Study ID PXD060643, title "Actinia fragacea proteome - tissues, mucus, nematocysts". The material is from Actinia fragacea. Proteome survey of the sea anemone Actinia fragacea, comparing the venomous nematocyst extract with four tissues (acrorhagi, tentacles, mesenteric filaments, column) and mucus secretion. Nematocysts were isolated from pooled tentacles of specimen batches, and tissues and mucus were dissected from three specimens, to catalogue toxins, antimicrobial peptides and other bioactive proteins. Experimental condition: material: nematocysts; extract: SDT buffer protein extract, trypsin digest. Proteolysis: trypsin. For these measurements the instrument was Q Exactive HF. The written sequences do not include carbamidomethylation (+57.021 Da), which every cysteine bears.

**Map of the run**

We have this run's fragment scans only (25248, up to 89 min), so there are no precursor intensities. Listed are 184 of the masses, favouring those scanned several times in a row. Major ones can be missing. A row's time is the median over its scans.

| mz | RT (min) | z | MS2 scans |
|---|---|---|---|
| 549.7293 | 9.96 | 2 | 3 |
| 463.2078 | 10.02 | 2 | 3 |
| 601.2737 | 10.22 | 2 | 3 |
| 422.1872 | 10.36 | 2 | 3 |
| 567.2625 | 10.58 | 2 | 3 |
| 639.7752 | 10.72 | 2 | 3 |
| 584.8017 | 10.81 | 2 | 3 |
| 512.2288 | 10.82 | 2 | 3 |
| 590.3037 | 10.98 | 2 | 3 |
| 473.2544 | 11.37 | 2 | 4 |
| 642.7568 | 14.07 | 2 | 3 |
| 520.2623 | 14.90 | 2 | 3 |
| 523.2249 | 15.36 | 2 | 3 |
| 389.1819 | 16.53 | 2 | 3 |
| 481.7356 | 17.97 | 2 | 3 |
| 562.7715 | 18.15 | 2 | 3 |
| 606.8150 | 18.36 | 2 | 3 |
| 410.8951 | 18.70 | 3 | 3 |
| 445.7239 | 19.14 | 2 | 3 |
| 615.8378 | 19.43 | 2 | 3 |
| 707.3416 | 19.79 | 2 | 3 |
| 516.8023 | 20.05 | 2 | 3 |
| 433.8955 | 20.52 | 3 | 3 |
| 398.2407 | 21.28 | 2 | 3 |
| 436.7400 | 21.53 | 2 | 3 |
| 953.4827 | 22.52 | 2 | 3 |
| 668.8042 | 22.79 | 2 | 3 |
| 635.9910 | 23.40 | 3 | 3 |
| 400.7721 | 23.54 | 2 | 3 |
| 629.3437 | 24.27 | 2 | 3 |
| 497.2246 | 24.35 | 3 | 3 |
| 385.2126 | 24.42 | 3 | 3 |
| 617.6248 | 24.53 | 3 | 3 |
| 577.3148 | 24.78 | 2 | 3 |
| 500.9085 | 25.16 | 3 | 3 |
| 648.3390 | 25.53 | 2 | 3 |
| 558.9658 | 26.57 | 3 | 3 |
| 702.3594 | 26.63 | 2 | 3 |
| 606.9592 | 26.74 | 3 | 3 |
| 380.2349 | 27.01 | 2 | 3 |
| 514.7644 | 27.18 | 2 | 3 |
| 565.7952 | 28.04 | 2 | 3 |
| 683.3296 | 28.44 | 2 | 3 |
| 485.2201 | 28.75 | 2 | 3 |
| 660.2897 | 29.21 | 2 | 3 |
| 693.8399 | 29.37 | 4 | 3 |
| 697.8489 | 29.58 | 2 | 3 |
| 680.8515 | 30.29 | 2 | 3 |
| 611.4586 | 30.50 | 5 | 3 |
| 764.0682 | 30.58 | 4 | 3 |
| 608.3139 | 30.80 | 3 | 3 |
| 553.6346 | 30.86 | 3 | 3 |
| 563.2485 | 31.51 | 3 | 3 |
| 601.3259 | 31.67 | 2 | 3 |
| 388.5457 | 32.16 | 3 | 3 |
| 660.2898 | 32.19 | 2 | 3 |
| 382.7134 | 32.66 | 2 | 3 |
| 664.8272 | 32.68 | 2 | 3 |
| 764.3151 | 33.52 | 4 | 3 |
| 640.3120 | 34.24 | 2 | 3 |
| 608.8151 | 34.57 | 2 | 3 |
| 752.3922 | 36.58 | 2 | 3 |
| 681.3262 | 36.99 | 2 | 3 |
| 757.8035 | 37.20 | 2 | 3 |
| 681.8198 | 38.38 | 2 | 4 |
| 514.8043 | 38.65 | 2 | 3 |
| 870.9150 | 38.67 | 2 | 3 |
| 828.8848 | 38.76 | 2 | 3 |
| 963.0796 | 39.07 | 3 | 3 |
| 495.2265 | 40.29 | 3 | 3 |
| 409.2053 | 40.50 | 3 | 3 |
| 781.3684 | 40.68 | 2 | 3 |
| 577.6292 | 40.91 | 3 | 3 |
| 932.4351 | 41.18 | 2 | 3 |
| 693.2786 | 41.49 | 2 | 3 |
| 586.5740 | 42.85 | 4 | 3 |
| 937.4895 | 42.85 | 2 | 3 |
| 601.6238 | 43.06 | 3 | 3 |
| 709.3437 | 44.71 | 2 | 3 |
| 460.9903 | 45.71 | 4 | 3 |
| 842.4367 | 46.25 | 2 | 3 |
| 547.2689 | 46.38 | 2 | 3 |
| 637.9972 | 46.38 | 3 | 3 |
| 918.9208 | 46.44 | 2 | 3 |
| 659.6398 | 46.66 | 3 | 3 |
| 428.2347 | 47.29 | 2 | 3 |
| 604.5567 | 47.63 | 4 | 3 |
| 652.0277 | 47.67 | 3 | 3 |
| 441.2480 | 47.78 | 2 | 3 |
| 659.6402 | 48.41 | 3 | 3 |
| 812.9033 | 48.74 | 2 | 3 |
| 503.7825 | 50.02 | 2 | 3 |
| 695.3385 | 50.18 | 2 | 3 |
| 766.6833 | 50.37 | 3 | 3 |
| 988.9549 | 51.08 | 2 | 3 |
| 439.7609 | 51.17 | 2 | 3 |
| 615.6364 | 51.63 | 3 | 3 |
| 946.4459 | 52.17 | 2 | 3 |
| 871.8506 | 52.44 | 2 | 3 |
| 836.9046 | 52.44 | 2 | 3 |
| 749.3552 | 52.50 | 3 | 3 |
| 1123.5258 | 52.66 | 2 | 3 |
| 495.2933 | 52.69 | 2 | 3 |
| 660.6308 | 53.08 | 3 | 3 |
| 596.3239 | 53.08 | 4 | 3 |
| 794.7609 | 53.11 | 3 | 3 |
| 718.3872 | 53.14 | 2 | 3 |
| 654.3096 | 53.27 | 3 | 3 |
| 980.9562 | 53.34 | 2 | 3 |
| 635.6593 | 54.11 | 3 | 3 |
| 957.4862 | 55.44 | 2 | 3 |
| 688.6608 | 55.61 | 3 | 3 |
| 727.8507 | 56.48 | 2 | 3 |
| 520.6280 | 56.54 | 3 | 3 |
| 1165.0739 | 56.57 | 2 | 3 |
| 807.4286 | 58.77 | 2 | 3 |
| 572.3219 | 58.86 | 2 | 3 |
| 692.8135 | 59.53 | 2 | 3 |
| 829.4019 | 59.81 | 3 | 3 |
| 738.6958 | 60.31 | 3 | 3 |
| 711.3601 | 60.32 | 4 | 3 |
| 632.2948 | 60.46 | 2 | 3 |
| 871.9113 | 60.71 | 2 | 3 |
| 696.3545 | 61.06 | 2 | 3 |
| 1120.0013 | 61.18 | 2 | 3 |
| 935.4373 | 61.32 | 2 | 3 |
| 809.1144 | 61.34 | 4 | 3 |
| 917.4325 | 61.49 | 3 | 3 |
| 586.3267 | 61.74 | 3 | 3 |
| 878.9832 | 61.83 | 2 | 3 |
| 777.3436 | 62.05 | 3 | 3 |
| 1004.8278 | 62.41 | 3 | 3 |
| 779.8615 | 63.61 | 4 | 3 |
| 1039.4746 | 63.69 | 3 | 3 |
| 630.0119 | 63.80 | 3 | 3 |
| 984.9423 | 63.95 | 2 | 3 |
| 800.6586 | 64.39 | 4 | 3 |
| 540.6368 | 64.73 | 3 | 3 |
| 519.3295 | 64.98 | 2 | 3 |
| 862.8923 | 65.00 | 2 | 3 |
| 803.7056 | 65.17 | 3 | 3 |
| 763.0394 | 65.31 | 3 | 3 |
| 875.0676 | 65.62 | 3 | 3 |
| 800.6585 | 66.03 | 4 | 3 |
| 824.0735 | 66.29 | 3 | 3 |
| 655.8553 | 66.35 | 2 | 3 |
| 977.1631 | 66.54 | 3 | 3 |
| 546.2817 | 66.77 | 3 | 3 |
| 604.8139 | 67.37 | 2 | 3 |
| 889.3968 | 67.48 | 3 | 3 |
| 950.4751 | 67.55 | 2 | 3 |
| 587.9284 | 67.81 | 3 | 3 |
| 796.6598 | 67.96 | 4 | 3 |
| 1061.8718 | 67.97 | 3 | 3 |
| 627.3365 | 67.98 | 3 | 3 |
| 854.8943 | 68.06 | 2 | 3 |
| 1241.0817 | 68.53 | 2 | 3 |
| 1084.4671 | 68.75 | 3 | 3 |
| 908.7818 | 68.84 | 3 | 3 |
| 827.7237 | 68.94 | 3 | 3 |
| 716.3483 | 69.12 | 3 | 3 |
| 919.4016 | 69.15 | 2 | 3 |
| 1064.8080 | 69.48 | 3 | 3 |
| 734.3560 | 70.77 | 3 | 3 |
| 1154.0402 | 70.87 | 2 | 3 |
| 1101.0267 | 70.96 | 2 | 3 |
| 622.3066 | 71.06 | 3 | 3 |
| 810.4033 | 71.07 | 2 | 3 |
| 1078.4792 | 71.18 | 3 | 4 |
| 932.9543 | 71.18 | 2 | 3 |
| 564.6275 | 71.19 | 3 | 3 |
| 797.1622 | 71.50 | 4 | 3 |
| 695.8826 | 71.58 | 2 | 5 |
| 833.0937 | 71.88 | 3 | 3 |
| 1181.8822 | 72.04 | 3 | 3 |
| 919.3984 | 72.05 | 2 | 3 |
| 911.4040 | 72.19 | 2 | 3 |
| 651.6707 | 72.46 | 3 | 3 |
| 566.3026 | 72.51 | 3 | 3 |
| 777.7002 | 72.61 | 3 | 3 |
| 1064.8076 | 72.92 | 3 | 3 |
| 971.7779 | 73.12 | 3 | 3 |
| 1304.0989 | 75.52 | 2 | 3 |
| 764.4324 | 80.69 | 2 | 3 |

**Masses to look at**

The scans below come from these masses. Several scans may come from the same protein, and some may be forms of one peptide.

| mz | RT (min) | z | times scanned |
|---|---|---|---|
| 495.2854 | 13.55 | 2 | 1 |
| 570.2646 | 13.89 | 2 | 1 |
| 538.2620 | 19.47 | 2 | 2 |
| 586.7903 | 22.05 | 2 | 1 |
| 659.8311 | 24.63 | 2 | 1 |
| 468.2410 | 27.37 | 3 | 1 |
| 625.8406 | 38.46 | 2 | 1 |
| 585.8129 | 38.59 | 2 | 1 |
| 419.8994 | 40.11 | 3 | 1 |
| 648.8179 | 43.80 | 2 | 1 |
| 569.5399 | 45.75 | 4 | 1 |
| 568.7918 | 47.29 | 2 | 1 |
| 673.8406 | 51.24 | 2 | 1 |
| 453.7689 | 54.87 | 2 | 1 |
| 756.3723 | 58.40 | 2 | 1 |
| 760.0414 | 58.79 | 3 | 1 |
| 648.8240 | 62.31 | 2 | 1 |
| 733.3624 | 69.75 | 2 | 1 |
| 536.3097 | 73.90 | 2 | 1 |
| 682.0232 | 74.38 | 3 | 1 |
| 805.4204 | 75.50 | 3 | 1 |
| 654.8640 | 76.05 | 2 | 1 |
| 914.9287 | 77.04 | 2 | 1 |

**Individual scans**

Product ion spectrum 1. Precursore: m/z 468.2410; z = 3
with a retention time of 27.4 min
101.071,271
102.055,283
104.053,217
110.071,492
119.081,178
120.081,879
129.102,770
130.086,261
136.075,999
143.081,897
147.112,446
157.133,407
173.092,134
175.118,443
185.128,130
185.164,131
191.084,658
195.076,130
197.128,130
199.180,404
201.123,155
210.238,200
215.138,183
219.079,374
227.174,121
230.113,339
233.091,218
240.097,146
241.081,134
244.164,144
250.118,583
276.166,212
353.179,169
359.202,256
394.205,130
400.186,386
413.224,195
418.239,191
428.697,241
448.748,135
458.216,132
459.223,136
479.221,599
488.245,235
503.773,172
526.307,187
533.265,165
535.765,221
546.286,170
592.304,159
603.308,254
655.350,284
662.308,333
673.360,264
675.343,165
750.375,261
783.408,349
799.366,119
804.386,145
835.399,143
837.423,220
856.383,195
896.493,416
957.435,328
Possible sequences:
1) NYTQLQELHTR (confidence 0.99)
From: Glutathione peroxidase (LOC116303299, A0A6P8IP98, Actinia tenebrosa)
Interpreted peaks:
| m/z | ion |
|---|---|
| 101.071 | imm. Q |
| 102.055 | imm. E |
| 110.071 | imm. H |
| 136.075 | imm. Y |
| 175.118 | y1 |
| 250.118 | a2 |
| 276.166 | y2 |
| 413.224 | y3 |
| 448.748 | y7^2+ |
| 503.773 | y8-H2O^2+ |
| 526.307 | y4 |
| 655.350 | y5 |
| 783.408 | y6 |
| 896.493 | y7 |

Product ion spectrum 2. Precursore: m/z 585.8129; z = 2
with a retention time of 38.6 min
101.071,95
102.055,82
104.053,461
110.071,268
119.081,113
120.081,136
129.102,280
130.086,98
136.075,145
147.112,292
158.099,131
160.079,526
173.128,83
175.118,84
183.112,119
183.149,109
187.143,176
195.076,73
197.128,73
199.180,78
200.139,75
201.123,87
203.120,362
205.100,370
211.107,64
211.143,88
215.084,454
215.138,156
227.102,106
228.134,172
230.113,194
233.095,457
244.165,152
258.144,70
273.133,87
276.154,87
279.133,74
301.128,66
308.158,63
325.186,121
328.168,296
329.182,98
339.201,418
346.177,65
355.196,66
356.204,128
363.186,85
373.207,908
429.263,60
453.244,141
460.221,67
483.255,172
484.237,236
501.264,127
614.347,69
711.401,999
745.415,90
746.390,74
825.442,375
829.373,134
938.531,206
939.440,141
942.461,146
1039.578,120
Possible sequences:
1) MTLNPIQPEK (confidence 0.99)
From: Calcium-binding mitochondrial carrier protein Aralar1-like (LOC116308297, A0A6P8J4E0, Actinia tenebrosa)
Interpreted peaks:
| m/z | ion |
|---|---|
| 101.071 | imm. Q |
| 102.055 | imm. E |
| 104.053 | imm. M |
| 129.102 | y1-H2O |
| 130.086 | y1-NH3 |
| 147.112 | y1 |
| 183.149 | PI-CO internal |
| 187.143 | TL-CO internal |
| 197.128 | TL-H2O internal |
| 200.139 | LN-CO internal |
| 205.100 | a2 |
| 211.143 | PI internal |
| 215.084 | b2-H2O |
| 215.138 | TL internal |
| 227.102 | PE internal |
| 228.134 | LN internal |
| 233.095 | b2 |
| 258.144 | y2-H2O |
| 276.154 | y2 |
| 325.186 | LNP internal |
| 328.168 | b3-H2O |
| 329.182 | TLN internal |
| 339.201 | PIQ internal |
| 346.177 | b3 |
| 355.196 | y3-H2O |
| 356.204 | y6^2+ |
| 373.207 | y3 |
| 453.244 | NPIQ internal |
| 460.221 | b4 |
| 483.255 | y4-H2O |
| 484.237 | y4-NH3 |
| 501.264 | y4 |
| 614.347 | y5 |
| 711.401 | y6 |
| 825.442 | y7 |
| 938.531 | y8 |
| 1039.578 | y9 |

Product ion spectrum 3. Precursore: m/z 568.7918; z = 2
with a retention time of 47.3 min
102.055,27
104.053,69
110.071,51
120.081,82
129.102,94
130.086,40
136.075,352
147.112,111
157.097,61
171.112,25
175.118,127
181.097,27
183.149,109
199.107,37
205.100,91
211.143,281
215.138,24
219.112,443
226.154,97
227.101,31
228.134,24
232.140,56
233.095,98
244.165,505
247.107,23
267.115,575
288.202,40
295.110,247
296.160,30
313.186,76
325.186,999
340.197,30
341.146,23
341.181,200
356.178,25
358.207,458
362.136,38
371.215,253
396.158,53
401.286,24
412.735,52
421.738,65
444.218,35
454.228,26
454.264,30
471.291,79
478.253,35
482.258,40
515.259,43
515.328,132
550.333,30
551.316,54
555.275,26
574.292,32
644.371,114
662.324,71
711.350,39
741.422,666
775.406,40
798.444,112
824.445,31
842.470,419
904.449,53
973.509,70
Possible sequences:
1) YMTPENLIR (confidence 0.99)
From: Calcium-binding mitochondrial carrier protein Aralar1-like (LOC116308297, A0A6P8J4E0, Actinia tenebrosa)
Interpreted peaks:
| m/z | ion |
|---|---|
| 102.055 | imm. E |
| 104.053 | imm. M |
| 136.075 | imm. Y |
| 175.118 | y1 |
| 267.115 | a2 |
| 288.202 | y2 |
| 295.110 | b2 |
| 341.146 | PEN internal |
| 371.215 | y6^2+ |
| 396.158 | b3 |
| 401.286 | y3 |
| 412.735 | y7-H2O^2+ |
| 421.738 | y7^2+ |
| 454.228 | PENL internal |
| 478.253 | y8-H2O^2+ |
| 515.328 | y4 |
| 644.371 | y5 |
| 741.422 | y6 |
| 842.470 | y7 |
| 973.509 | y8 |

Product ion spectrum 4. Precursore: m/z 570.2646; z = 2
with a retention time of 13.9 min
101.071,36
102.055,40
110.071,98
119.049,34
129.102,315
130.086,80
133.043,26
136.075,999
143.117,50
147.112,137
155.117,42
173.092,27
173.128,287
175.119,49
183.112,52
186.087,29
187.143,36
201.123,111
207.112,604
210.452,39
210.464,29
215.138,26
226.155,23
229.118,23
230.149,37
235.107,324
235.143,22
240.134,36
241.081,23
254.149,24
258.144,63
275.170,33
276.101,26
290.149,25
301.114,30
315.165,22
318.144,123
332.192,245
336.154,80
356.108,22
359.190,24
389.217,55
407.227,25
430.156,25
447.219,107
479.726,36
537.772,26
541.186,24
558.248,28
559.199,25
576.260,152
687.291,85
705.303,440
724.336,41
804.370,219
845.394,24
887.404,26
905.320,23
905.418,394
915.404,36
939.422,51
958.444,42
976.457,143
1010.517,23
Possible sequences:
1) YATVEQ[Deamidated]DGQK (confidence 0.99)
From: Calcium-binding mitochondrial carrier protein Aralar1-like (LOC116308297, A0A6P8J4E0, Actinia tenebrosa)
Interpreted peaks:
| m/z | ion |
|---|---|
| 101.071 | imm. Q |
| 102.055 | imm. E |
| 129.102 | y1-H2O |
| 130.086 | y1-NH3 |
| 136.075 | imm. Y |
| 147.112 | y1 |
| 173.092 | AT internal |
| 173.128 | TV-CO internal |
| 183.112 | TV-H2O internal |
| 186.087 | GQ internal |
| 201.123 | TV internal |
| 207.112 | a2 |
| 229.118 | VE internal |
| 235.107 | b2 |
| 258.144 | y2-NH3 |
| 275.170 | y2 |
| 301.114 | DGQ internal |
| 315.165 | y3-NH3 |
| 318.144 | b3-H2O |
| 332.192 | y3 |
| 336.154 | b3 |
| 430.156 | Q[Deamidated]DGQ internal |
| 447.219 | y4 |
| 479.726 | y9-H2O^2+ |
| 558.248 | y5-H2O |
| 576.260 | y5 |
| 687.291 | y6-H2O |
| 705.303 | y6 |
| 804.370 | y7 |
| 887.404 | y8-H2O |
| 905.418 | y8 |
| 958.444 | y9-H2O |
| 976.457 | y9 |

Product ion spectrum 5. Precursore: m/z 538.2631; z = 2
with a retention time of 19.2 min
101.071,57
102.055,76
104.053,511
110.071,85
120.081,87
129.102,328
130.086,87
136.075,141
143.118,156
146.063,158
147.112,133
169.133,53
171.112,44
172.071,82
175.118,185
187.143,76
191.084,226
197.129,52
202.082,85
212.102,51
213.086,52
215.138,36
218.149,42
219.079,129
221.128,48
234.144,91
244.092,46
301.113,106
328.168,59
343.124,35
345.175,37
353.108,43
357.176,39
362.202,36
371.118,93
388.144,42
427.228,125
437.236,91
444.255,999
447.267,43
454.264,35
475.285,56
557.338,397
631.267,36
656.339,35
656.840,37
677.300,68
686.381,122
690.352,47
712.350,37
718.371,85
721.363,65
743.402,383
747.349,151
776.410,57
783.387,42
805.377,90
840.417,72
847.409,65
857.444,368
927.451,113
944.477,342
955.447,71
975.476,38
Possible sequences:
1) MSNGEIPATR (confidence 0.99)
From: Calcium-binding mitochondrial carrier protein Aralar1-like (LOC116308297, A0A6P8J4E0, Actinia tenebrosa)
Interpreted peaks:
| m/z | ion |
|---|---|
| 102.055 | imm. E |
| 104.053 | imm. M |
| 172.071 | NG internal |
| 175.118 | y1 |
| 191.084 | a2 |
| 202.082 | SN internal |
| 219.079 | b2 |
| 301.113 | NGE internal |
| 388.144 | SNGE internal |
| 427.228 | y4-NH3 |
| 444.255 | y4 |
| 557.338 | y5 |
| 686.381 | y6 |
| 743.402 | y7 |
| 840.417 | y8-NH3 |
| 857.444 | y8 |
| 927.451 | y9-NH3 |
| 944.477 | y9 |

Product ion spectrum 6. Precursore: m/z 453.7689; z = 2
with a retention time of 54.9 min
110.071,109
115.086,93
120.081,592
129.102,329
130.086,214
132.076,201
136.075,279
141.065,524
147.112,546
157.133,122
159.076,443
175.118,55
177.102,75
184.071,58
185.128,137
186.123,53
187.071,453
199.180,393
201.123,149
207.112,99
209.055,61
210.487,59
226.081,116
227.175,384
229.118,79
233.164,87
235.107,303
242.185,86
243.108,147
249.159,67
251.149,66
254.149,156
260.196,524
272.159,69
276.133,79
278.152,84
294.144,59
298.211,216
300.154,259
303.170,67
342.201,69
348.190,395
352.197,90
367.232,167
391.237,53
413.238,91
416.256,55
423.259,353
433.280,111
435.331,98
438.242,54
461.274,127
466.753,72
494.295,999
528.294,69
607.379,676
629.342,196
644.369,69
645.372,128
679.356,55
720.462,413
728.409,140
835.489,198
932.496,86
Possible sequences: unknown
Part of the spectrum fits: NQIAGFVTHLMK, charge 3, m/z 453.58; its peaks: y1 147.112, b2 243.108, y2 278.152, y3 391.237, y4 528.294, y5 629.342, y6 728.409, y8 932.496

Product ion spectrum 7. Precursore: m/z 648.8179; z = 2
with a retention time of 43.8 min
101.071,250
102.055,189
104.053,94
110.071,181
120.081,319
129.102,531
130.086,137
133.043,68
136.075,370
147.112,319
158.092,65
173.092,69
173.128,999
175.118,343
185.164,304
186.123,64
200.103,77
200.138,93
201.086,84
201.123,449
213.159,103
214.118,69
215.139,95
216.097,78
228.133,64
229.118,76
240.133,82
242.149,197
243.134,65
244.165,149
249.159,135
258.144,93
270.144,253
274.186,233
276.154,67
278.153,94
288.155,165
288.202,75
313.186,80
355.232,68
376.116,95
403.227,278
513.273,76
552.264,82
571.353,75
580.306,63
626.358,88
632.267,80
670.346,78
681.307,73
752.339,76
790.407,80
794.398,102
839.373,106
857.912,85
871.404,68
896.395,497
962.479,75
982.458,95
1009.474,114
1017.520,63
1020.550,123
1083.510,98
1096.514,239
Possible sequences:
1) SLSIGSAEFEEK (confidence 0.99)
From: 1-phosphatidylinositol-5-phosphate 4-kinase (LOC116290028, A0A6P8H8V7, Actinia tenebrosa)
Interpreted peaks:
| m/z | ion |
|---|---|
| 102.055 | imm. E |
| 120.081 | imm. F |
| 129.102 | y1-H2O |
| 130.086 | y1-NH3 |
| 147.112 | y1 |
| 173.128 | a2 |
| 201.123 | b2 |
| 216.097 | GSA internal |
| 258.144 | y2-H2O |
| 270.144 | b3-H2O |
| 276.154 | y2 |
| 288.155 | b3 |
| 552.264 | y4 |
| 681.307 | y5 |
| 752.339 | y6 |
| 839.373 | y7 |
| 896.395 | y8 |
| 1009.474 | y9 |
| 1096.514 | y10 |

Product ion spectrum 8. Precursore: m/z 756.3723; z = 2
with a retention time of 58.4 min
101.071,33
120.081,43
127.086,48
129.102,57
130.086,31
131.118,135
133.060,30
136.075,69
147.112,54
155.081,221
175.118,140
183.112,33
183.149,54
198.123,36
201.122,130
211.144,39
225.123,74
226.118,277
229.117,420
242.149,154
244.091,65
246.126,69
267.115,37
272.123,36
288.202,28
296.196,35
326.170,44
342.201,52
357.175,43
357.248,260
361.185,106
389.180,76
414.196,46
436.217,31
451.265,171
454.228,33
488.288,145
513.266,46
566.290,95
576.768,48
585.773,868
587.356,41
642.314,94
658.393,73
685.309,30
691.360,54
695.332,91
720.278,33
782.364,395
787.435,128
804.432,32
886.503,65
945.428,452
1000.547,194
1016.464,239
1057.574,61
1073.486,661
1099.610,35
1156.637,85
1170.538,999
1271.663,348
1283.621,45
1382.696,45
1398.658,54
Possible sequences:
1) IDLPGAYSEDYIR (confidence 0.99)
From: small monomeric GTPase (LOC116296780, A0A6P8HWE6, Actinia tenebrosa)
Interpreted peaks:
| m/z | ion |
|---|---|
| 127.086 | PG-CO internal |
| 136.075 | imm. Y |
| 155.081 | PG internal |
| 175.118 | y1 |
| 183.149 | LP-CO internal |
| 201.122 | a2 |
| 211.144 | LP internal |
| 226.118 | PGA internal |
| 229.117 | b2 |
| 288.202 | y2 |
| 326.170 | DLP internal |
| 342.201 | b3 |
| 389.180 | PGAY internal |
| 451.265 | y3 |
| 566.290 | y4 |
| 576.768 | y10-H2O^2+ |
| 585.773 | y10^2+ |
| 642.314 | y11^2+ |
| 695.332 | y5 |
| 782.364 | y6 |
| 945.428 | y7 |
| 1016.464 | y8 |
| 1073.486 | y9 |
| 1170.538 | y10 |
| 1283.621 | y11 |
| 1398.658 | y12 |
Apparently also in the isolation window: IQDGVNVEAVMPLK, charge 2, m/z 756.91; its peaks: y1 147.112, b2 242.149, b3 357.175, y3 357.248, b4 414.196, y4 488.288, b5 513.266, y5 587.356, y6 658.393, y7 787.435, y8 886.503, y9 1000.547, y10 1099.610, y11 1156.637, y12 1271.663

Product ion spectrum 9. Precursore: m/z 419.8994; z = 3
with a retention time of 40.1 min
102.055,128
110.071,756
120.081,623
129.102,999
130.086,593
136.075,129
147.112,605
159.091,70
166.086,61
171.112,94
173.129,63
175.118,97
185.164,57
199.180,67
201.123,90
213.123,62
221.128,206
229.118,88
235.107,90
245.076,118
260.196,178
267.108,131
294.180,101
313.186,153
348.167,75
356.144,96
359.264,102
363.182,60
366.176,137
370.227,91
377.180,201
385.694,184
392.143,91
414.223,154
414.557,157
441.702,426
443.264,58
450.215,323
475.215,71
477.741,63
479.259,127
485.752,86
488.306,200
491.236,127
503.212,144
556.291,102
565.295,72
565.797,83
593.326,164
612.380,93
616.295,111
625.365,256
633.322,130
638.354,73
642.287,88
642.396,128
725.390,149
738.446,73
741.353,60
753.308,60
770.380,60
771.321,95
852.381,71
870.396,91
Possible sequences:
1) KEDFLHEVLK (confidence 0.99)
From: Calcium-binding mitochondrial carrier protein Aralar1-like (LOC116308297, A0A6P8J4E0, Actinia tenebrosa)
Interpreted peaks:
| m/z | ion |
|---|---|
| 102.055 | imm. E |
| 110.071 | imm. H |
| 120.081 | imm. F |
| 129.102 | y1-H2O |
| 130.086 | y1-NH3 |
| 147.112 | y1 |
| 201.123 | EV-CO internal |
| 229.118 | EV internal |
| 245.076 | ED internal |
| 260.196 | y2 |
| 267.108 | HE internal |
| 313.186 | y5^2+ |
| 348.167 | HEV-H2O internal |
| 356.144 | b3-NH3 |
| 359.264 | y3 |
| 366.176 | HEV internal |
| 377.180 | b6-NH3^2+ |
| 385.694 | b6^2+ |
| 392.143 | EDF internal |
| 414.223 | parent-NH3^3+ |
| 414.557 | parent-NH3^3+ 13C |
| 441.702 | b7-NH3^2+ |
| 443.264 | y7^2+ |
| 450.215 | b7^2+ |
| 479.259 | LHEV internal |
| 488.306 | y4 |
| 491.236 | b8-NH3^2+ |
| 503.212 | b4-NH3 |
| 556.291 | b9^2+ |
| 565.295 | y9^2+ |
| 565.797 | y9^2+ 13C |
| 616.295 | b5-NH3 |
| 625.365 | y5 |
| 633.322 | b5 |
| 738.446 | y6 |
| 770.380 | b6 |

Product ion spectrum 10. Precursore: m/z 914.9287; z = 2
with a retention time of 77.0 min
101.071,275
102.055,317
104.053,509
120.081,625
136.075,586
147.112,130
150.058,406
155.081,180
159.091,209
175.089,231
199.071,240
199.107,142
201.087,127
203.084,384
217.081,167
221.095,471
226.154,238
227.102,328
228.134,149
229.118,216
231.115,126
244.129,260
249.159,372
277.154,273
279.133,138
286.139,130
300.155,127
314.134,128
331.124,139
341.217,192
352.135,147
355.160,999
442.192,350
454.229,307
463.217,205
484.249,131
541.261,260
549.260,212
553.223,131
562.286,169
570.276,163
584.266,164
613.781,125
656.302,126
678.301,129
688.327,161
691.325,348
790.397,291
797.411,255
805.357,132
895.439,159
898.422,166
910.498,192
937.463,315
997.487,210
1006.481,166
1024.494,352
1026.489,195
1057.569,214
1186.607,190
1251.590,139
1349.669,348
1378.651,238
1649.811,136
Possible sequences: no confident match

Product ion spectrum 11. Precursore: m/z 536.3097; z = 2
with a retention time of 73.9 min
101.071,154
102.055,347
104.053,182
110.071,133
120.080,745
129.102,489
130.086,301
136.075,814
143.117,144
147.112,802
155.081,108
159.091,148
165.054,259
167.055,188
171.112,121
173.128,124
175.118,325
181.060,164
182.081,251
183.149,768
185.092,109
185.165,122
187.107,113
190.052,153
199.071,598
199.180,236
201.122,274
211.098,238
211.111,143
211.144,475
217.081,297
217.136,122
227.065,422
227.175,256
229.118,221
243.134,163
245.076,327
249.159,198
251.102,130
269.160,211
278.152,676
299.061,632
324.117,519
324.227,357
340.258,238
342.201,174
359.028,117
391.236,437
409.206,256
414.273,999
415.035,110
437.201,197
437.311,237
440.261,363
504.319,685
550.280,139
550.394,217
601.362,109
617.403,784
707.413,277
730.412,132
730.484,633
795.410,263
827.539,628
Possible sequences:
1) EDPLLLLMK (confidence 0.99)
From: Transient receptor potential cation channel subfamily A member 1-like (LOC116295203, A0A6P8HTR2, Actinia tenebrosa)
Interpreted peaks:
| m/z | ion |
|---|---|
| 102.055 | a1 |
| 104.053 | imm. M |
| 129.102 | y1-H2O |
| 130.086 | y1-NH3 |
| 147.112 | y1 |
| 183.149 | PL-CO internal |
| 199.180 | LL-CO internal |
| 211.144 | PL internal |
| 217.081 | a2 |
| 227.065 | b2-H2O |
| 227.175 | LL internal |
| 245.076 | b2 |
| 278.152 | y2 |
| 324.117 | b3-H2O |
| 324.227 | PLL internal |
| 340.258 | LLL internal |
| 391.236 | y3 |
| 414.273 | y7^2+ |
| 437.201 | b4-H2O |
| 437.311 | PLLL internal |
| 504.319 | y4 |
| 550.280 | b5-H2O |
| 550.394 | PLLLL internal |
| 617.403 | y5 |
| 730.484 | y6 |
| 827.539 | y7 |

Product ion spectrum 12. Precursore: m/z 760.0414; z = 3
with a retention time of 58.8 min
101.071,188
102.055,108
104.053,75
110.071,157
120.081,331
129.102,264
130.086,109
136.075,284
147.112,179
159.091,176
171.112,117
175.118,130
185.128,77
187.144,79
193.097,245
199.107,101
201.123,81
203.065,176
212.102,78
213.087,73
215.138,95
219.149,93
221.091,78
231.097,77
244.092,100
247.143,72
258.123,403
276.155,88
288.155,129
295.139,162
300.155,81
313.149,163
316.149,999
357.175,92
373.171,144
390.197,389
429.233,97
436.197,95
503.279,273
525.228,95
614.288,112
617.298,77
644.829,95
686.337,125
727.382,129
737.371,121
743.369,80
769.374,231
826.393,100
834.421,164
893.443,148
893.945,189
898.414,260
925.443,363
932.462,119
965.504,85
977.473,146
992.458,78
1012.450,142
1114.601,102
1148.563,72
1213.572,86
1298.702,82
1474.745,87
Possible sequences:
1) SDLIPTNPDLSLNPDHIGGM[Oxidation]R (confidence 0.99)
From: Calcium-binding mitochondrial carrier protein Aralar1-like (LOC116308297, A0A6P8J4E0, Actinia tenebrosa)
Interpreted peaks:
| m/z | ion |
|---|---|
| 104.053 | imm. M |
| 110.071 | imm. H |
| 175.118 | y1 |
| 203.065 | b2 |
| 288.155 | a3 |
| 295.139 | PTN-H2O internal |
| 313.149 | PTN internal |
| 316.149 | b3 |
| 429.233 | b4 |
| 436.197 | y4 |
| 525.228 | PTNPD internal |
| 686.337 | y6 |
| 737.371 | y7-CH4SO |
| 769.374 | y14^2+ |
| 826.393 | y15^2+ |
| 834.421 | y8-CH4SO |
| 893.443 | y17-CH4SO^2+ |
| 893.945 | y17-CH4SO^2+ 13C |
| 898.414 | y8 |
| 925.443 | y17^2+ |
| 1012.450 | y9 |

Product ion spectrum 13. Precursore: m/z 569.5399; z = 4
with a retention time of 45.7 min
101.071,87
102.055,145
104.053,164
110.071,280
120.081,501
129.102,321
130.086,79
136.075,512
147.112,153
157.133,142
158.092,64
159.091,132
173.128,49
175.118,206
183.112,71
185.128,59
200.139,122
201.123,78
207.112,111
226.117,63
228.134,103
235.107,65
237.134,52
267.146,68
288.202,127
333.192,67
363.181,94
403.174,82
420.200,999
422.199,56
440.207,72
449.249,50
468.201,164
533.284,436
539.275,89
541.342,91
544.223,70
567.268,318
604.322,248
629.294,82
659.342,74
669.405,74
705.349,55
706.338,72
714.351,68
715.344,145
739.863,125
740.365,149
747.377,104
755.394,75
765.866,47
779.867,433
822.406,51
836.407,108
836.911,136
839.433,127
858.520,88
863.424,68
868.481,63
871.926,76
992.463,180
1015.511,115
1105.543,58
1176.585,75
Possible sequences:
1) MAQHVPTLHPTSEELAIGGMR (confidence 0.99)
From: small monomeric GTPase (LOC116296780, A0A6P8HWE6, Actinia tenebrosa)
Interpreted peaks:
| m/z | ion |
|---|---|
| 101.071 | imm. Q |
| 102.055 | imm. E |
| 104.053 | imm. M |
| 110.071 | imm. H |
| 157.133 | LA-CO internal |
| 158.092 | y1-NH3 |
| 175.118 | y1 |
| 185.128 | LA internal |
| 228.134 | IGG internal |
| 237.134 | HV internal |
| 267.146 | y5^2+ |
| 363.181 | y3 |
| 403.174 | y4-NH3 |
| 420.200 | y4 |
| 440.207 | a4 |
| 449.249 | PTLH internal |
| 468.201 | b4 |
| 533.284 | y5 |
| 539.275 | a5 |
| 544.223 | PTSEE internal |
| 567.268 | b5 |
| 604.322 | y6 |
| 706.338 | b13-H2O^2+ |
| 715.344 | b13^2+ |
| 747.377 | y14-NH3^2+ |
| 779.867 | b14^2+ |
| 836.407 | b15^2+ |
| 836.911 | b15^2+ 13C |
| 871.926 | b16^2+ |
| 1015.511 | b9 |

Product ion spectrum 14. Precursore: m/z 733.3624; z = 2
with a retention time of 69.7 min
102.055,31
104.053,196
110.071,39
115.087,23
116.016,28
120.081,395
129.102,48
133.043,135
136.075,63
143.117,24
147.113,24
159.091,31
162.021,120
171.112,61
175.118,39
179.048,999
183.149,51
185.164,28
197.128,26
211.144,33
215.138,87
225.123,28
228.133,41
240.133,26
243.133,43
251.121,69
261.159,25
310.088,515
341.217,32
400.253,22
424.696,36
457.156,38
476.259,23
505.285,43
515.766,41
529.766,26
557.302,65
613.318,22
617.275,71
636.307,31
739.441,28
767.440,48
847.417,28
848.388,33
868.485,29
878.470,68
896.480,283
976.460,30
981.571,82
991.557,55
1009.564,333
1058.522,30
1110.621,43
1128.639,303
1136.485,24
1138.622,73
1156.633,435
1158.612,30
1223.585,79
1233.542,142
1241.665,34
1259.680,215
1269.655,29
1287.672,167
Possible sequences:
1) ELGTRPIELFMC (confidence 0.99)
From: small monomeric GTPase (LOC116296780, A0A6P8HWE6, Actinia tenebrosa)
Interpreted peaks:
| m/z | ion |
|---|---|
| 102.055 | a1 |
| 104.053 | imm. M |
| 120.081 | imm. F |
| 133.043 | imm. C(cam) |
| 143.117 | LG-CO internal |
| 171.112 | LG internal |
| 179.048 | y1 |
| 183.149 | PI-CO internal |
| 211.144 | PI internal |
| 215.138 | a2 |
| 225.123 | b2-H2O |
| 243.133 | b2 |
| 261.159 | LF internal |
| 310.088 | y2 |
| 457.156 | y3 |
| 505.285 | b9^2+ |
| 557.302 | b5 |
| 739.441 | a7 |
| 767.440 | b7 |
| 868.485 | a8 |
| 878.470 | b8-H2O |
| 896.480 | b8 |
| 981.571 | a9 |
| 991.557 | b9-H2O |
| 1009.564 | b9 |
| 1128.639 | a10 |
| 1138.622 | b10-H2O |
| 1156.633 | b10 |
| 1223.585 | y10 |
| 1259.680 | a11 |
| 1269.655 | b11-H2O |
| 1287.672 | b11 |

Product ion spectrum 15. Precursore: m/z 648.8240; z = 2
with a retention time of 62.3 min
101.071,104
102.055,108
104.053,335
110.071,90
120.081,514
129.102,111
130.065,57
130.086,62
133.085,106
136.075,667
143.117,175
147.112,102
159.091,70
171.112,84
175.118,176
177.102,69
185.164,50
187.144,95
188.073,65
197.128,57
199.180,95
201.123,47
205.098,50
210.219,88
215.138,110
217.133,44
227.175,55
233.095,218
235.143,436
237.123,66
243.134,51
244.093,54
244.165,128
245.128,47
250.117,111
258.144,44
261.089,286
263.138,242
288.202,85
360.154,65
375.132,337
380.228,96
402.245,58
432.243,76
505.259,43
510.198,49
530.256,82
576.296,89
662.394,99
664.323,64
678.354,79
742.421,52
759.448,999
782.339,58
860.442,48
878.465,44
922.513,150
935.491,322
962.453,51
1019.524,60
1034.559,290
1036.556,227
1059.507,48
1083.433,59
Possible sequences:
1) MENYPFLNLR (confidence 0.99)
From: Transient receptor potential cation channel subfamily A member 1-like (LOC116295203, A0A6P8HTR2, Actinia tenebrosa)
Interpreted peaks:
| m/z | ion |
|---|---|
| 102.055 | imm. E |
| 104.053 | imm. M |
| 120.081 | imm. F |
| 136.075 | imm. Y |
| 175.118 | y1 |
| 217.133 | PF-CO internal |
| 233.095 | a2 |
| 244.093 | EN internal |
| 245.128 | PF internal |
| 261.089 | b2 |
| 288.202 | y2 |
| 375.132 | b3 |
| 380.228 | y6^2+ |
| 402.245 | y3 |
| 662.394 | y5 |
| 742.421 | y6-NH3 |
| 759.448 | y6 |
| 922.513 | y7 |
| 1019.524 | y8-NH3 |
| 1036.556 | y8 |

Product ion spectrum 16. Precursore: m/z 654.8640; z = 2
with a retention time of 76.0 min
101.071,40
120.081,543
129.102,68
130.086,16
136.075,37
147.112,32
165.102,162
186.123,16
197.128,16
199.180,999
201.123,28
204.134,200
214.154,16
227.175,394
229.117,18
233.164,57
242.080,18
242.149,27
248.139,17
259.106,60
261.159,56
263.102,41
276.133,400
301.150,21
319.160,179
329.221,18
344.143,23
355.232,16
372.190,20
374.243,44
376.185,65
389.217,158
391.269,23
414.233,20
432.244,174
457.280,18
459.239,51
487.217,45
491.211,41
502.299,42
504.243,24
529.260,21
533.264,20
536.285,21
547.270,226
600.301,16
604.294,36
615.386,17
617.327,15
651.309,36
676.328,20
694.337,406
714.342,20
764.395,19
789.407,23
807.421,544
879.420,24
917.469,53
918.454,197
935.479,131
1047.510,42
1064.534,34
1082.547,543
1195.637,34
Possible sequences:
1) LIFQLFDLDGK (confidence 0.99)
From: Calcium-binding mitochondrial carrier protein Aralar1-like (LOC116308297, A0A6P8J4E0, Actinia tenebrosa)
Interpreted peaks:
| m/z | ion |
|---|---|
| 101.071 | imm. Q |
| 120.081 | imm. F |
| 129.102 | y1-H2O |
| 130.086 | y1-NH3 |
| 147.112 | y1 |
| 186.123 | y2-H2O |
| 199.180 | a2 |
| 201.123 | DL-CO internal |
| 204.134 | y2 |
| 214.154 | QL-CO internal |
| 227.175 | b2 |
| 229.117 | DL internal |
| 233.164 | IF-CO internal |
| 242.149 | QL internal |
| 248.139 | FQ-CO internal |
| 261.159 | IF internal |
| 263.102 | FD internal |
| 276.133 | FQ internal |
| 301.150 | y3-H2O |
| 319.160 | y3 |
| 344.143 | DLD internal |
| 374.243 | b3 |
| 376.185 | LFD internal |
| 389.217 | IFQ internal |
| 414.233 | y4-H2O |
| 432.244 | y4 |
| 459.239 | y8-H2O^2+ |
| 491.211 | FDLD internal |
| 502.299 | b4 |
| 504.243 | QLFD internal |
| 529.260 | y5-H2O |
| 533.264 | y9-NH3^2+ |
| 536.285 | FQLF internal |
| 547.270 | y5 |
| 615.386 | b5 |
| 676.328 | y6-H2O |
| 694.337 | y6 |
| 789.407 | y7-H2O |
| 807.421 | y7 |
| 917.469 | y8-H2O |
| 918.454 | y8-NH3 |
| 935.479 | y8 |
| 1064.534 | y9-H2O |
| 1082.547 | y9 |
| 1195.637 | y10 |

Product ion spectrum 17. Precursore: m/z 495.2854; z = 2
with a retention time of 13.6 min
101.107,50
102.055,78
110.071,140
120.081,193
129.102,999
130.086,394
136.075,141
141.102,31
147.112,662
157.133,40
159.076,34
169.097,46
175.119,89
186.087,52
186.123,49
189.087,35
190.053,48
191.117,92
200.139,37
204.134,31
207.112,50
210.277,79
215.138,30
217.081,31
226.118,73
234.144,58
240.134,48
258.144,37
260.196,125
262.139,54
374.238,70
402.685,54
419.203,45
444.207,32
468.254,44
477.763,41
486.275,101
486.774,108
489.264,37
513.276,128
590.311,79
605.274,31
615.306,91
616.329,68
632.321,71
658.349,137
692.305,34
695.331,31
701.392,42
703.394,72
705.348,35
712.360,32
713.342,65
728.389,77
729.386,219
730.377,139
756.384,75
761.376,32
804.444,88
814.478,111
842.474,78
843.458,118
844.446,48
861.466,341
Possible sequences:
1) KGTLTDNIK (confidence 0.99)
From: Glutathione peroxidase (LOC116303299, A0A6P8IP98, Actinia tenebrosa)
Interpreted peaks:
| m/z | ion |
|---|---|
| 101.107 | a1 |
| 129.102 | y1-H2O |
| 130.086 | y1-NH3 |
| 147.112 | y1 |
| 159.076 | GT internal |
| 169.097 | b2-NH3 |
| 186.123 | b2 |
| 189.087 | TD-CO internal |
| 215.138 | TL internal |
| 217.081 | TD internal |
| 260.196 | y2 |
| 374.238 | y3 |
| 444.207 | LTDN internal |
| 486.275 | parent-H2O^2+ |
| 486.774 | parent-NH3^2+ |
| 489.264 | y4 |
| 590.311 | y5 |
| 616.329 | b6 |
| 703.394 | y6 |
| 712.360 | b7-H2O |
| 713.342 | b7-NH3 |
| 730.377 | b7 |
| 804.444 | y7 |
| 843.458 | b8 |
| 844.446 | y8-NH3 |
| 861.466 | y8 |

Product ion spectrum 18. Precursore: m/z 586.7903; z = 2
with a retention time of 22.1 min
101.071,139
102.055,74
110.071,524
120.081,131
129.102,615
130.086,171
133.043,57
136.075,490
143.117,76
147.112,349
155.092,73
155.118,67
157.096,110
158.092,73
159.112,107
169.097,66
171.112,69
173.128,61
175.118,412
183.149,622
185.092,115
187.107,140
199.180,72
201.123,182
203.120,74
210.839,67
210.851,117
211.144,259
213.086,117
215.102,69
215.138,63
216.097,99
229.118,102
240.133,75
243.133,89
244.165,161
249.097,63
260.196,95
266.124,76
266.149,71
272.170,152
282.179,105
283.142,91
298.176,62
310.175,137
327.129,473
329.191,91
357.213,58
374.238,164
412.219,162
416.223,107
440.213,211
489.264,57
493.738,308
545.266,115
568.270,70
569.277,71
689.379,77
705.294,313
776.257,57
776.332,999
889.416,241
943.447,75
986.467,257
Possible sequences:
1) VSPIACESPGR (confidence 0.99)
From: 1-phosphatidylinositol-5-phosphate 4-kinase (LOC116290028, A0A6P8H8V7, Actinia tenebrosa)
Interpreted peaks:
| m/z | ion |
|---|---|
| 102.055 | imm. E |
| 133.043 | imm. C(cam) |
| 158.092 | y1-NH3 |
| 159.112 | a2 |
| 169.097 | b2-H2O |
| 175.118 | y1 |
| 187.107 | b2 |
| 266.149 | b3-H2O |
| 282.179 | PIA internal |
| 298.176 | SPI internal |
| 329.191 | y3 |
| 416.223 | y4 |
| 493.738 | y9^2+ |
| 545.266 | y5 |
| 705.294 | y6 |
| 776.332 | y7 |
| 889.416 | y8 |
| 986.467 | y9 |

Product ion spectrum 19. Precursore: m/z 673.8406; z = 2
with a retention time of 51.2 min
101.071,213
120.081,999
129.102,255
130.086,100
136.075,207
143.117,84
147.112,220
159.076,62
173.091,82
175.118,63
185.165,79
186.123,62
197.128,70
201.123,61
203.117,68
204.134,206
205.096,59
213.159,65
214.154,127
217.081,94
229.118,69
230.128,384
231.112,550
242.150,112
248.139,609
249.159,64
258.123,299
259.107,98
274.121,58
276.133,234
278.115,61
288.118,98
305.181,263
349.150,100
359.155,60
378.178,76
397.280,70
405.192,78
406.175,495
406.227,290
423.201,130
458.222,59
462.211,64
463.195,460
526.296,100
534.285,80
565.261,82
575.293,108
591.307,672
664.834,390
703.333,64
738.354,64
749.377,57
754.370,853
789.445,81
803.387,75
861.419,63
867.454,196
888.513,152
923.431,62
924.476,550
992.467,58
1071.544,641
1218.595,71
Possible sequences:
1) QFFGLYGQTTGK (confidence 0.99)
From: small monomeric GTPase (LOC116296780, A0A6P8HWE6, Actinia tenebrosa)
Interpreted peaks:
| m/z | ion |
|---|---|
| 101.071 | a1 |
| 120.081 | imm. F |
| 129.102 | y1-H2O |
| 130.086 | y1-NH3 |
| 136.075 | imm. Y |
| 147.112 | y1 |
| 159.076 | TG internal |
| 186.123 | y2-H2O |
| 204.134 | y2 |
| 205.096 | FG internal |
| 248.139 | a2 |
| 258.123 | b2-H2O |
| 259.107 | b2-NH3 |
| 276.133 | b2 |
| 305.181 | y3 |
| 349.150 | YGQ internal |
| 405.192 | b3-H2O |
| 406.175 | b3-NH3 |
| 406.227 | y4 |
| 423.201 | b3 |
| 462.211 | b4-H2O |
| 463.195 | b4-NH3 |
| 534.285 | y5 |
| 575.293 | b5-H2O |
| 591.307 | y6 |
| 664.834 | parent-H2O^2+ |
| 738.354 | b6-H2O |
| 754.370 | y7 |
| 867.454 | y8 |
| 923.431 | b8-H2O |
| 924.476 | y9 |
| 1071.544 | y10 |

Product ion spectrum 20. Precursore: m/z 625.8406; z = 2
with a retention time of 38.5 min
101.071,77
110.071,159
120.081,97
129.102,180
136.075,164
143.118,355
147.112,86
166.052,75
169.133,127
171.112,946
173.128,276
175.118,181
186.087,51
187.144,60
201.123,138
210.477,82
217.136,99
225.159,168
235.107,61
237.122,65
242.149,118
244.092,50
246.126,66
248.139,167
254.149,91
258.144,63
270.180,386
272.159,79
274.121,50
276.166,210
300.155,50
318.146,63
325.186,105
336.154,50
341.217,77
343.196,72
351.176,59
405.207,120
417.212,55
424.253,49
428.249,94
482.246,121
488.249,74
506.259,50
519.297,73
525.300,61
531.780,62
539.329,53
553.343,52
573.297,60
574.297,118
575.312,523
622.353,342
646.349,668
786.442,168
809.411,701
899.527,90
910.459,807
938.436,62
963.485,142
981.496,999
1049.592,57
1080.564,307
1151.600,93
Possible sequences:
1) VAVATYAGIETR (confidence 0.99)
From: Calcium-binding mitochondrial carrier protein Aralar1-like (LOC116308297, A0A6P8J4E0, Actinia tenebrosa)
Interpreted peaks:
| m/z | ion |
|---|---|
| 136.075 | imm. Y |
| 143.118 | a2 |
| 171.112 | b2 |
| 175.118 | y1 |
| 235.107 | YA internal |
| 242.149 | AVA internal |
| 254.149 | VAT-H2O internal |
| 270.180 | b3 |
| 272.159 | VAT internal |
| 276.166 | y2 |
| 300.155 | GIE internal |
| 318.146 | ATY-H2O internal |
| 336.154 | ATY internal |
| 341.217 | b4 |
| 343.196 | AVAT internal |
| 405.207 | y3 |
| 424.253 | b5-H2O |
| 482.246 | y9-H2O^2+ |
| 531.780 | y10-H2O^2+ |
| 575.312 | y5 |
| 646.349 | y6 |
| 809.411 | y7 |
| 910.459 | y8 |
| 963.485 | y9-H2O |
| 981.496 | y9 |
| 1080.564 | y10 |
| 1151.600 | y11 |

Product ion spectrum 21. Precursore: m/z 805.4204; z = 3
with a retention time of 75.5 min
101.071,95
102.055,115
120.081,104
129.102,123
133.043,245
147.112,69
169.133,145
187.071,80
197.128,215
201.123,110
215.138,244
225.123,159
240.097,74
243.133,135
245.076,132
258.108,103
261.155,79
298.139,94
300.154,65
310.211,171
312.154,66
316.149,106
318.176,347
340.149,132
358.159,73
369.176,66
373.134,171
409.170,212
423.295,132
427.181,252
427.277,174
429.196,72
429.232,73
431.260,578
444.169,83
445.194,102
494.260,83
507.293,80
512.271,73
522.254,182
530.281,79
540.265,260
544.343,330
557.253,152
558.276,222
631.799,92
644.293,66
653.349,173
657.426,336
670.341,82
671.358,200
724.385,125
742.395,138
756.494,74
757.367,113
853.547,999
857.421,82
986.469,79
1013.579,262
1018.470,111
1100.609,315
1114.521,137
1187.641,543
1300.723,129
Possible sequences:
1) ELDSLLADEQLSSCPVLILGNK (confidence 0.99)
From: small monomeric GTPase (LOC116296780, A0A6P8HWE6, Actinia tenebrosa)
Interpreted peaks:
| m/z | ion |
|---|---|
| 101.071 | imm. Q |
| 102.055 | a1 |
| 129.102 | y1-H2O |
| 133.043 | imm. C(cam) |
| 147.112 | y1 |
| 169.133 | PV-CO internal |
| 187.071 | AD internal |
| 197.128 | PV internal |
| 201.123 | SL internal |
| 215.138 | a2 |
| 225.123 | b2-H2O |
| 240.097 | EQ-H2O internal |
| 243.133 | b2 |
| 245.076 | DE internal |
| 258.108 | EQ internal |
| 261.155 | y2 |
| 298.139 | LDS-H2O internal |
| 300.154 | LAD internal |
| 310.211 | PVL internal |
| 316.149 | LDS internal |
| 318.176 | y3 |
| 340.149 | b3-H2O |
| 358.159 | b3 |
| 373.134 | DEQ internal |
| 423.295 | PVLI internal |
| 427.181 | b4-H2O |
| 427.277 | y8^2+ |
| 429.196 | LADE internal |
| 429.232 | LDSL internal |
| 431.260 | y4 |
| 444.169 | ADEQ internal |
| 445.194 | b4 |
| 507.293 | y9^2+ |
| 530.281 | a5 |
| 540.265 | b5-H2O |
| 544.343 | y5 |
| 558.276 | b5 |
| 653.349 | b6-H2O |
| 657.426 | y6 |
| 671.358 | b6 |
| 724.385 | b7-H2O |
| 742.395 | b7 |
| 756.494 | y7 |
| 853.547 | y8 |
| 857.421 | b8 |
| 986.469 | b9 |
| 1013.579 | y9 |
| 1100.609 | y10 |
| 1114.521 | b10 |
| 1187.641 | y11 |
| 1300.723 | y12 |

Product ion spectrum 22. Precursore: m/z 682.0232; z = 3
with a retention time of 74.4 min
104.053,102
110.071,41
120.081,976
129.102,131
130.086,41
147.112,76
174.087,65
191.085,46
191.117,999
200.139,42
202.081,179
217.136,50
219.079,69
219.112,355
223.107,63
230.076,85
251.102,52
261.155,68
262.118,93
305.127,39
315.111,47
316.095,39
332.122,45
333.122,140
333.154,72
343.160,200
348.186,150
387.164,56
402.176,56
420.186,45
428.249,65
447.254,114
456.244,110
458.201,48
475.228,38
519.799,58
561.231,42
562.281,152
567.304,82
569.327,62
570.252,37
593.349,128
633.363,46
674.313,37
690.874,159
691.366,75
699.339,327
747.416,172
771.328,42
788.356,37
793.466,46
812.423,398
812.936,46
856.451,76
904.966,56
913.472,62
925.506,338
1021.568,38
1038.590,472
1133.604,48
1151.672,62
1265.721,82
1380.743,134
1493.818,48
Possible sequences:
1) AFNSMLDNILILHDVSNK (confidence 0.99)
From: Calcium-binding mitochondrial carrier protein Aralar1-like (LOC116308297, A0A6P8J4E0, Actinia tenebrosa)
Interpreted peaks:
| m/z | ion |
|---|---|
| 104.053 | imm. M |
| 110.071 | imm. H |
| 120.081 | imm. F |
| 129.102 | y1-H2O |
| 130.086 | y1-NH3 |
| 147.112 | y1 |
| 174.087 | NS-CO internal |
| 191.085 | SM-CO internal |
| 191.117 | a2 |
| 202.081 | NS internal |
| 219.079 | SM internal |
| 219.112 | b2 |
| 230.076 | DN internal |
| 261.155 | y2 |
| 262.118 | FN internal |
| 315.111 | NSM-H2O internal |
| 333.122 | NSM internal |
| 333.154 | b3 |
| 343.160 | LDN internal |
| 348.186 | y3 |
| 402.176 | b4-H2O |
| 420.186 | b4 |
| 447.254 | y4 |
| 456.244 | LDNI internal |
| 519.799 | y9^2+ |
| 562.281 | y5 |
| 633.363 | y11^2+ |
| 690.874 | y12^2+ |
| 699.339 | y6 |
| 747.416 | y13^2+ |
| 812.423 | y7 |
| 812.936 | y14^2+ |
| 856.451 | y15^2+ |
| 904.966 | y16-NH3^2+ |
| 913.472 | y16^2+ |
| 925.506 | y8 |
| 1021.568 | y9-NH3 |
| 1038.590 | y9 |
| 1151.672 | y10 |
| 1265.721 | y11 |
| 1380.743 | y12 |
| 1493.818 | y13 |

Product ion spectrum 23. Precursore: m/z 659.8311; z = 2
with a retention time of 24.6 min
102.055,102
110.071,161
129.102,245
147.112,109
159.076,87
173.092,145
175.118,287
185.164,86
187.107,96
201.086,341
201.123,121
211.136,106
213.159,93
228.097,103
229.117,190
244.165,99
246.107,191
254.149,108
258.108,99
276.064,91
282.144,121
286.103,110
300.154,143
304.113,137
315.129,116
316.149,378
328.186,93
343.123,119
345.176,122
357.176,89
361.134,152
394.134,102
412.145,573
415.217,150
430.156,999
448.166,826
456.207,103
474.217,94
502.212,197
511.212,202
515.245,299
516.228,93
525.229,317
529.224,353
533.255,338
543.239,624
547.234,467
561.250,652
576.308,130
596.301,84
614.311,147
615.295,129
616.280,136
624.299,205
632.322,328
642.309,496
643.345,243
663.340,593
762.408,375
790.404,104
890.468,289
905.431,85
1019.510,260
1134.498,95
Possible sequences:
1) EAVEQVSSSNLR (confidence 0.99)
From: glutamate carboxypeptidase II (LOC116289455, A0A6P8HAW0, Actinia tenebrosa)
Interpreted peaks:
| m/z | ion |
|---|---|
| 102.055 | a1 |
| 173.092 | a2 |
| 175.118 | y1 |
| 201.086 | b2 |
| 282.144 | b3-H2O |
| 300.154 | b3 |
| 576.308 | y5 |
| 663.340 | y6 |
| 762.408 | y7 |
| 890.468 | y8 |
| 1019.510 | y9 |

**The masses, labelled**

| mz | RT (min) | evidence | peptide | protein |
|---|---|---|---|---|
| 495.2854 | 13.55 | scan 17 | KGTLTDNIK | Glutathione peroxidase (A0A6P8IP98) |
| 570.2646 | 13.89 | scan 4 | YATVEQ[Deamidated]DGQK | Calcium-binding mitochondrial carrier protein Aralar1-like (A0A6P8J4E0) |
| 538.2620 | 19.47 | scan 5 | MSNGEIPATR | Calcium-binding mitochondrial carrier protein Aralar1-like (A0A6P8J4E0) |
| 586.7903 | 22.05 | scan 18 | VSPIACESPGR | 1-phosphatidylinositol-5-phosphate 4-kinase (A0A6P8H8V7) |
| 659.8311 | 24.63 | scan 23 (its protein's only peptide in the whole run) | EAVEQVSSSNLR | glutamate carboxypeptidase II (A0A6P8HAW0) (rests on one peptide) |
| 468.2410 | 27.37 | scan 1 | NYTQLQELHTR | Glutathione peroxidase (A0A6P8IP98) |
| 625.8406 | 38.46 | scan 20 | VAVATYAGIETR | Calcium-binding mitochondrial carrier protein Aralar1-like (A0A6P8J4E0) |
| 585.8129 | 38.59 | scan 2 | MTLNPIQPEK | Calcium-binding mitochondrial carrier protein Aralar1-like (A0A6P8J4E0) |
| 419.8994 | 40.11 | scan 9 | KEDFLHEVLK | Calcium-binding mitochondrial carrier protein Aralar1-like (A0A6P8J4E0) |
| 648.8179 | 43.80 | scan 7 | SLSIGSAEFEEK | 1-phosphatidylinositol-5-phosphate 4-kinase (A0A6P8H8V7) |
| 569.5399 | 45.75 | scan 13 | MAQHVPTLHPTSEELAIGGMR | small monomeric GTPase (A0A6P8HWE6) |
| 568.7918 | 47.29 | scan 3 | YMTPENLIR | Calcium-binding mitochondrial carrier protein Aralar1-like (A0A6P8J4E0) |
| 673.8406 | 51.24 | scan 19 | QFFGLYGQTTGK | small monomeric GTPase (A0A6P8HWE6) |
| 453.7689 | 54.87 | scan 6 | not assigned | - |
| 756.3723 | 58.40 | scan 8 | IDLPGAYSEDYIR | small monomeric GTPase (A0A6P8HWE6) |
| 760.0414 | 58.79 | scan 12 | SDLIPTNPDLSLNPDHIGGM[Oxidation]R | Calcium-binding mitochondrial carrier protein Aralar1-like (A0A6P8J4E0) |
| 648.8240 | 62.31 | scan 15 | MENYPFLNLR | Transient receptor potential cation channel subfamily A member 1-like (A0A6P8HTR2) |
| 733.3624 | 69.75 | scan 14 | ELGTRPIELFMC | small monomeric GTPase (A0A6P8HWE6) |
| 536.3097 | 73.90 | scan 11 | EDPLLLLMK | Transient receptor potential cation channel subfamily A member 1-like (A0A6P8HTR2) |
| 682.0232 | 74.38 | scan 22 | AFNSMLDNILILHDVSNK | Calcium-binding mitochondrial carrier protein Aralar1-like (A0A6P8J4E0) |
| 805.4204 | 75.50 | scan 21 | ELDSLLADEQLSSCPVLILGNK | small monomeric GTPase (A0A6P8HWE6) |
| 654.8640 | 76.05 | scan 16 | LIFQLFDLDGK | Calcium-binding mitochondrial carrier protein Aralar1-like (A0A6P8J4E0) |
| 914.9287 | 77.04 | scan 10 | not assigned | - |

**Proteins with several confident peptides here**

- Scans 1 and 17: 2 peptides of Glutathione peroxidase (LOC116303299, A0A6P8IP98, Actinia tenebrosa). These scans cover residues 91-101 and 164-172 of its 209 residues.
- Scans 2, 3, 4, 5, 9, 12, 16, 20 and 22: 9 peptides of Calcium-binding mitochondrial carrier protein Aralar1-like (LOC116308297, A0A6P8J4E0, Actinia tenebrosa). These scans cover residues 49-67, 119-129, 197-206, 246-263, 275-284, 582-614 and 628-637 of its 637 residues.
- Scans 7 and 18: 2 peptides of 1-phosphatidylinositol-5-phosphate 4-kinase (LOC116290028, A0A6P8H8V7, Actinia tenebrosa). These scans cover residues 111-121 and 327-338 of its 434 residues.
- Scans 8, 13, 14, 19 and 21: 5 peptides of small monomeric GTPase (LOC116296780, A0A6P8HWE6, Actinia tenebrosa). These scans cover residues 45-65, 109-155 and 162-173 of its 192 residues.
- Scans 11 and 15: 2 peptides of Transient receptor potential cation channel subfamily A member 1-like (LOC116295203, A0A6P8HTR2, Actinia tenebrosa). These scans cover residues 86-94 and 615-624 of its 682 residues.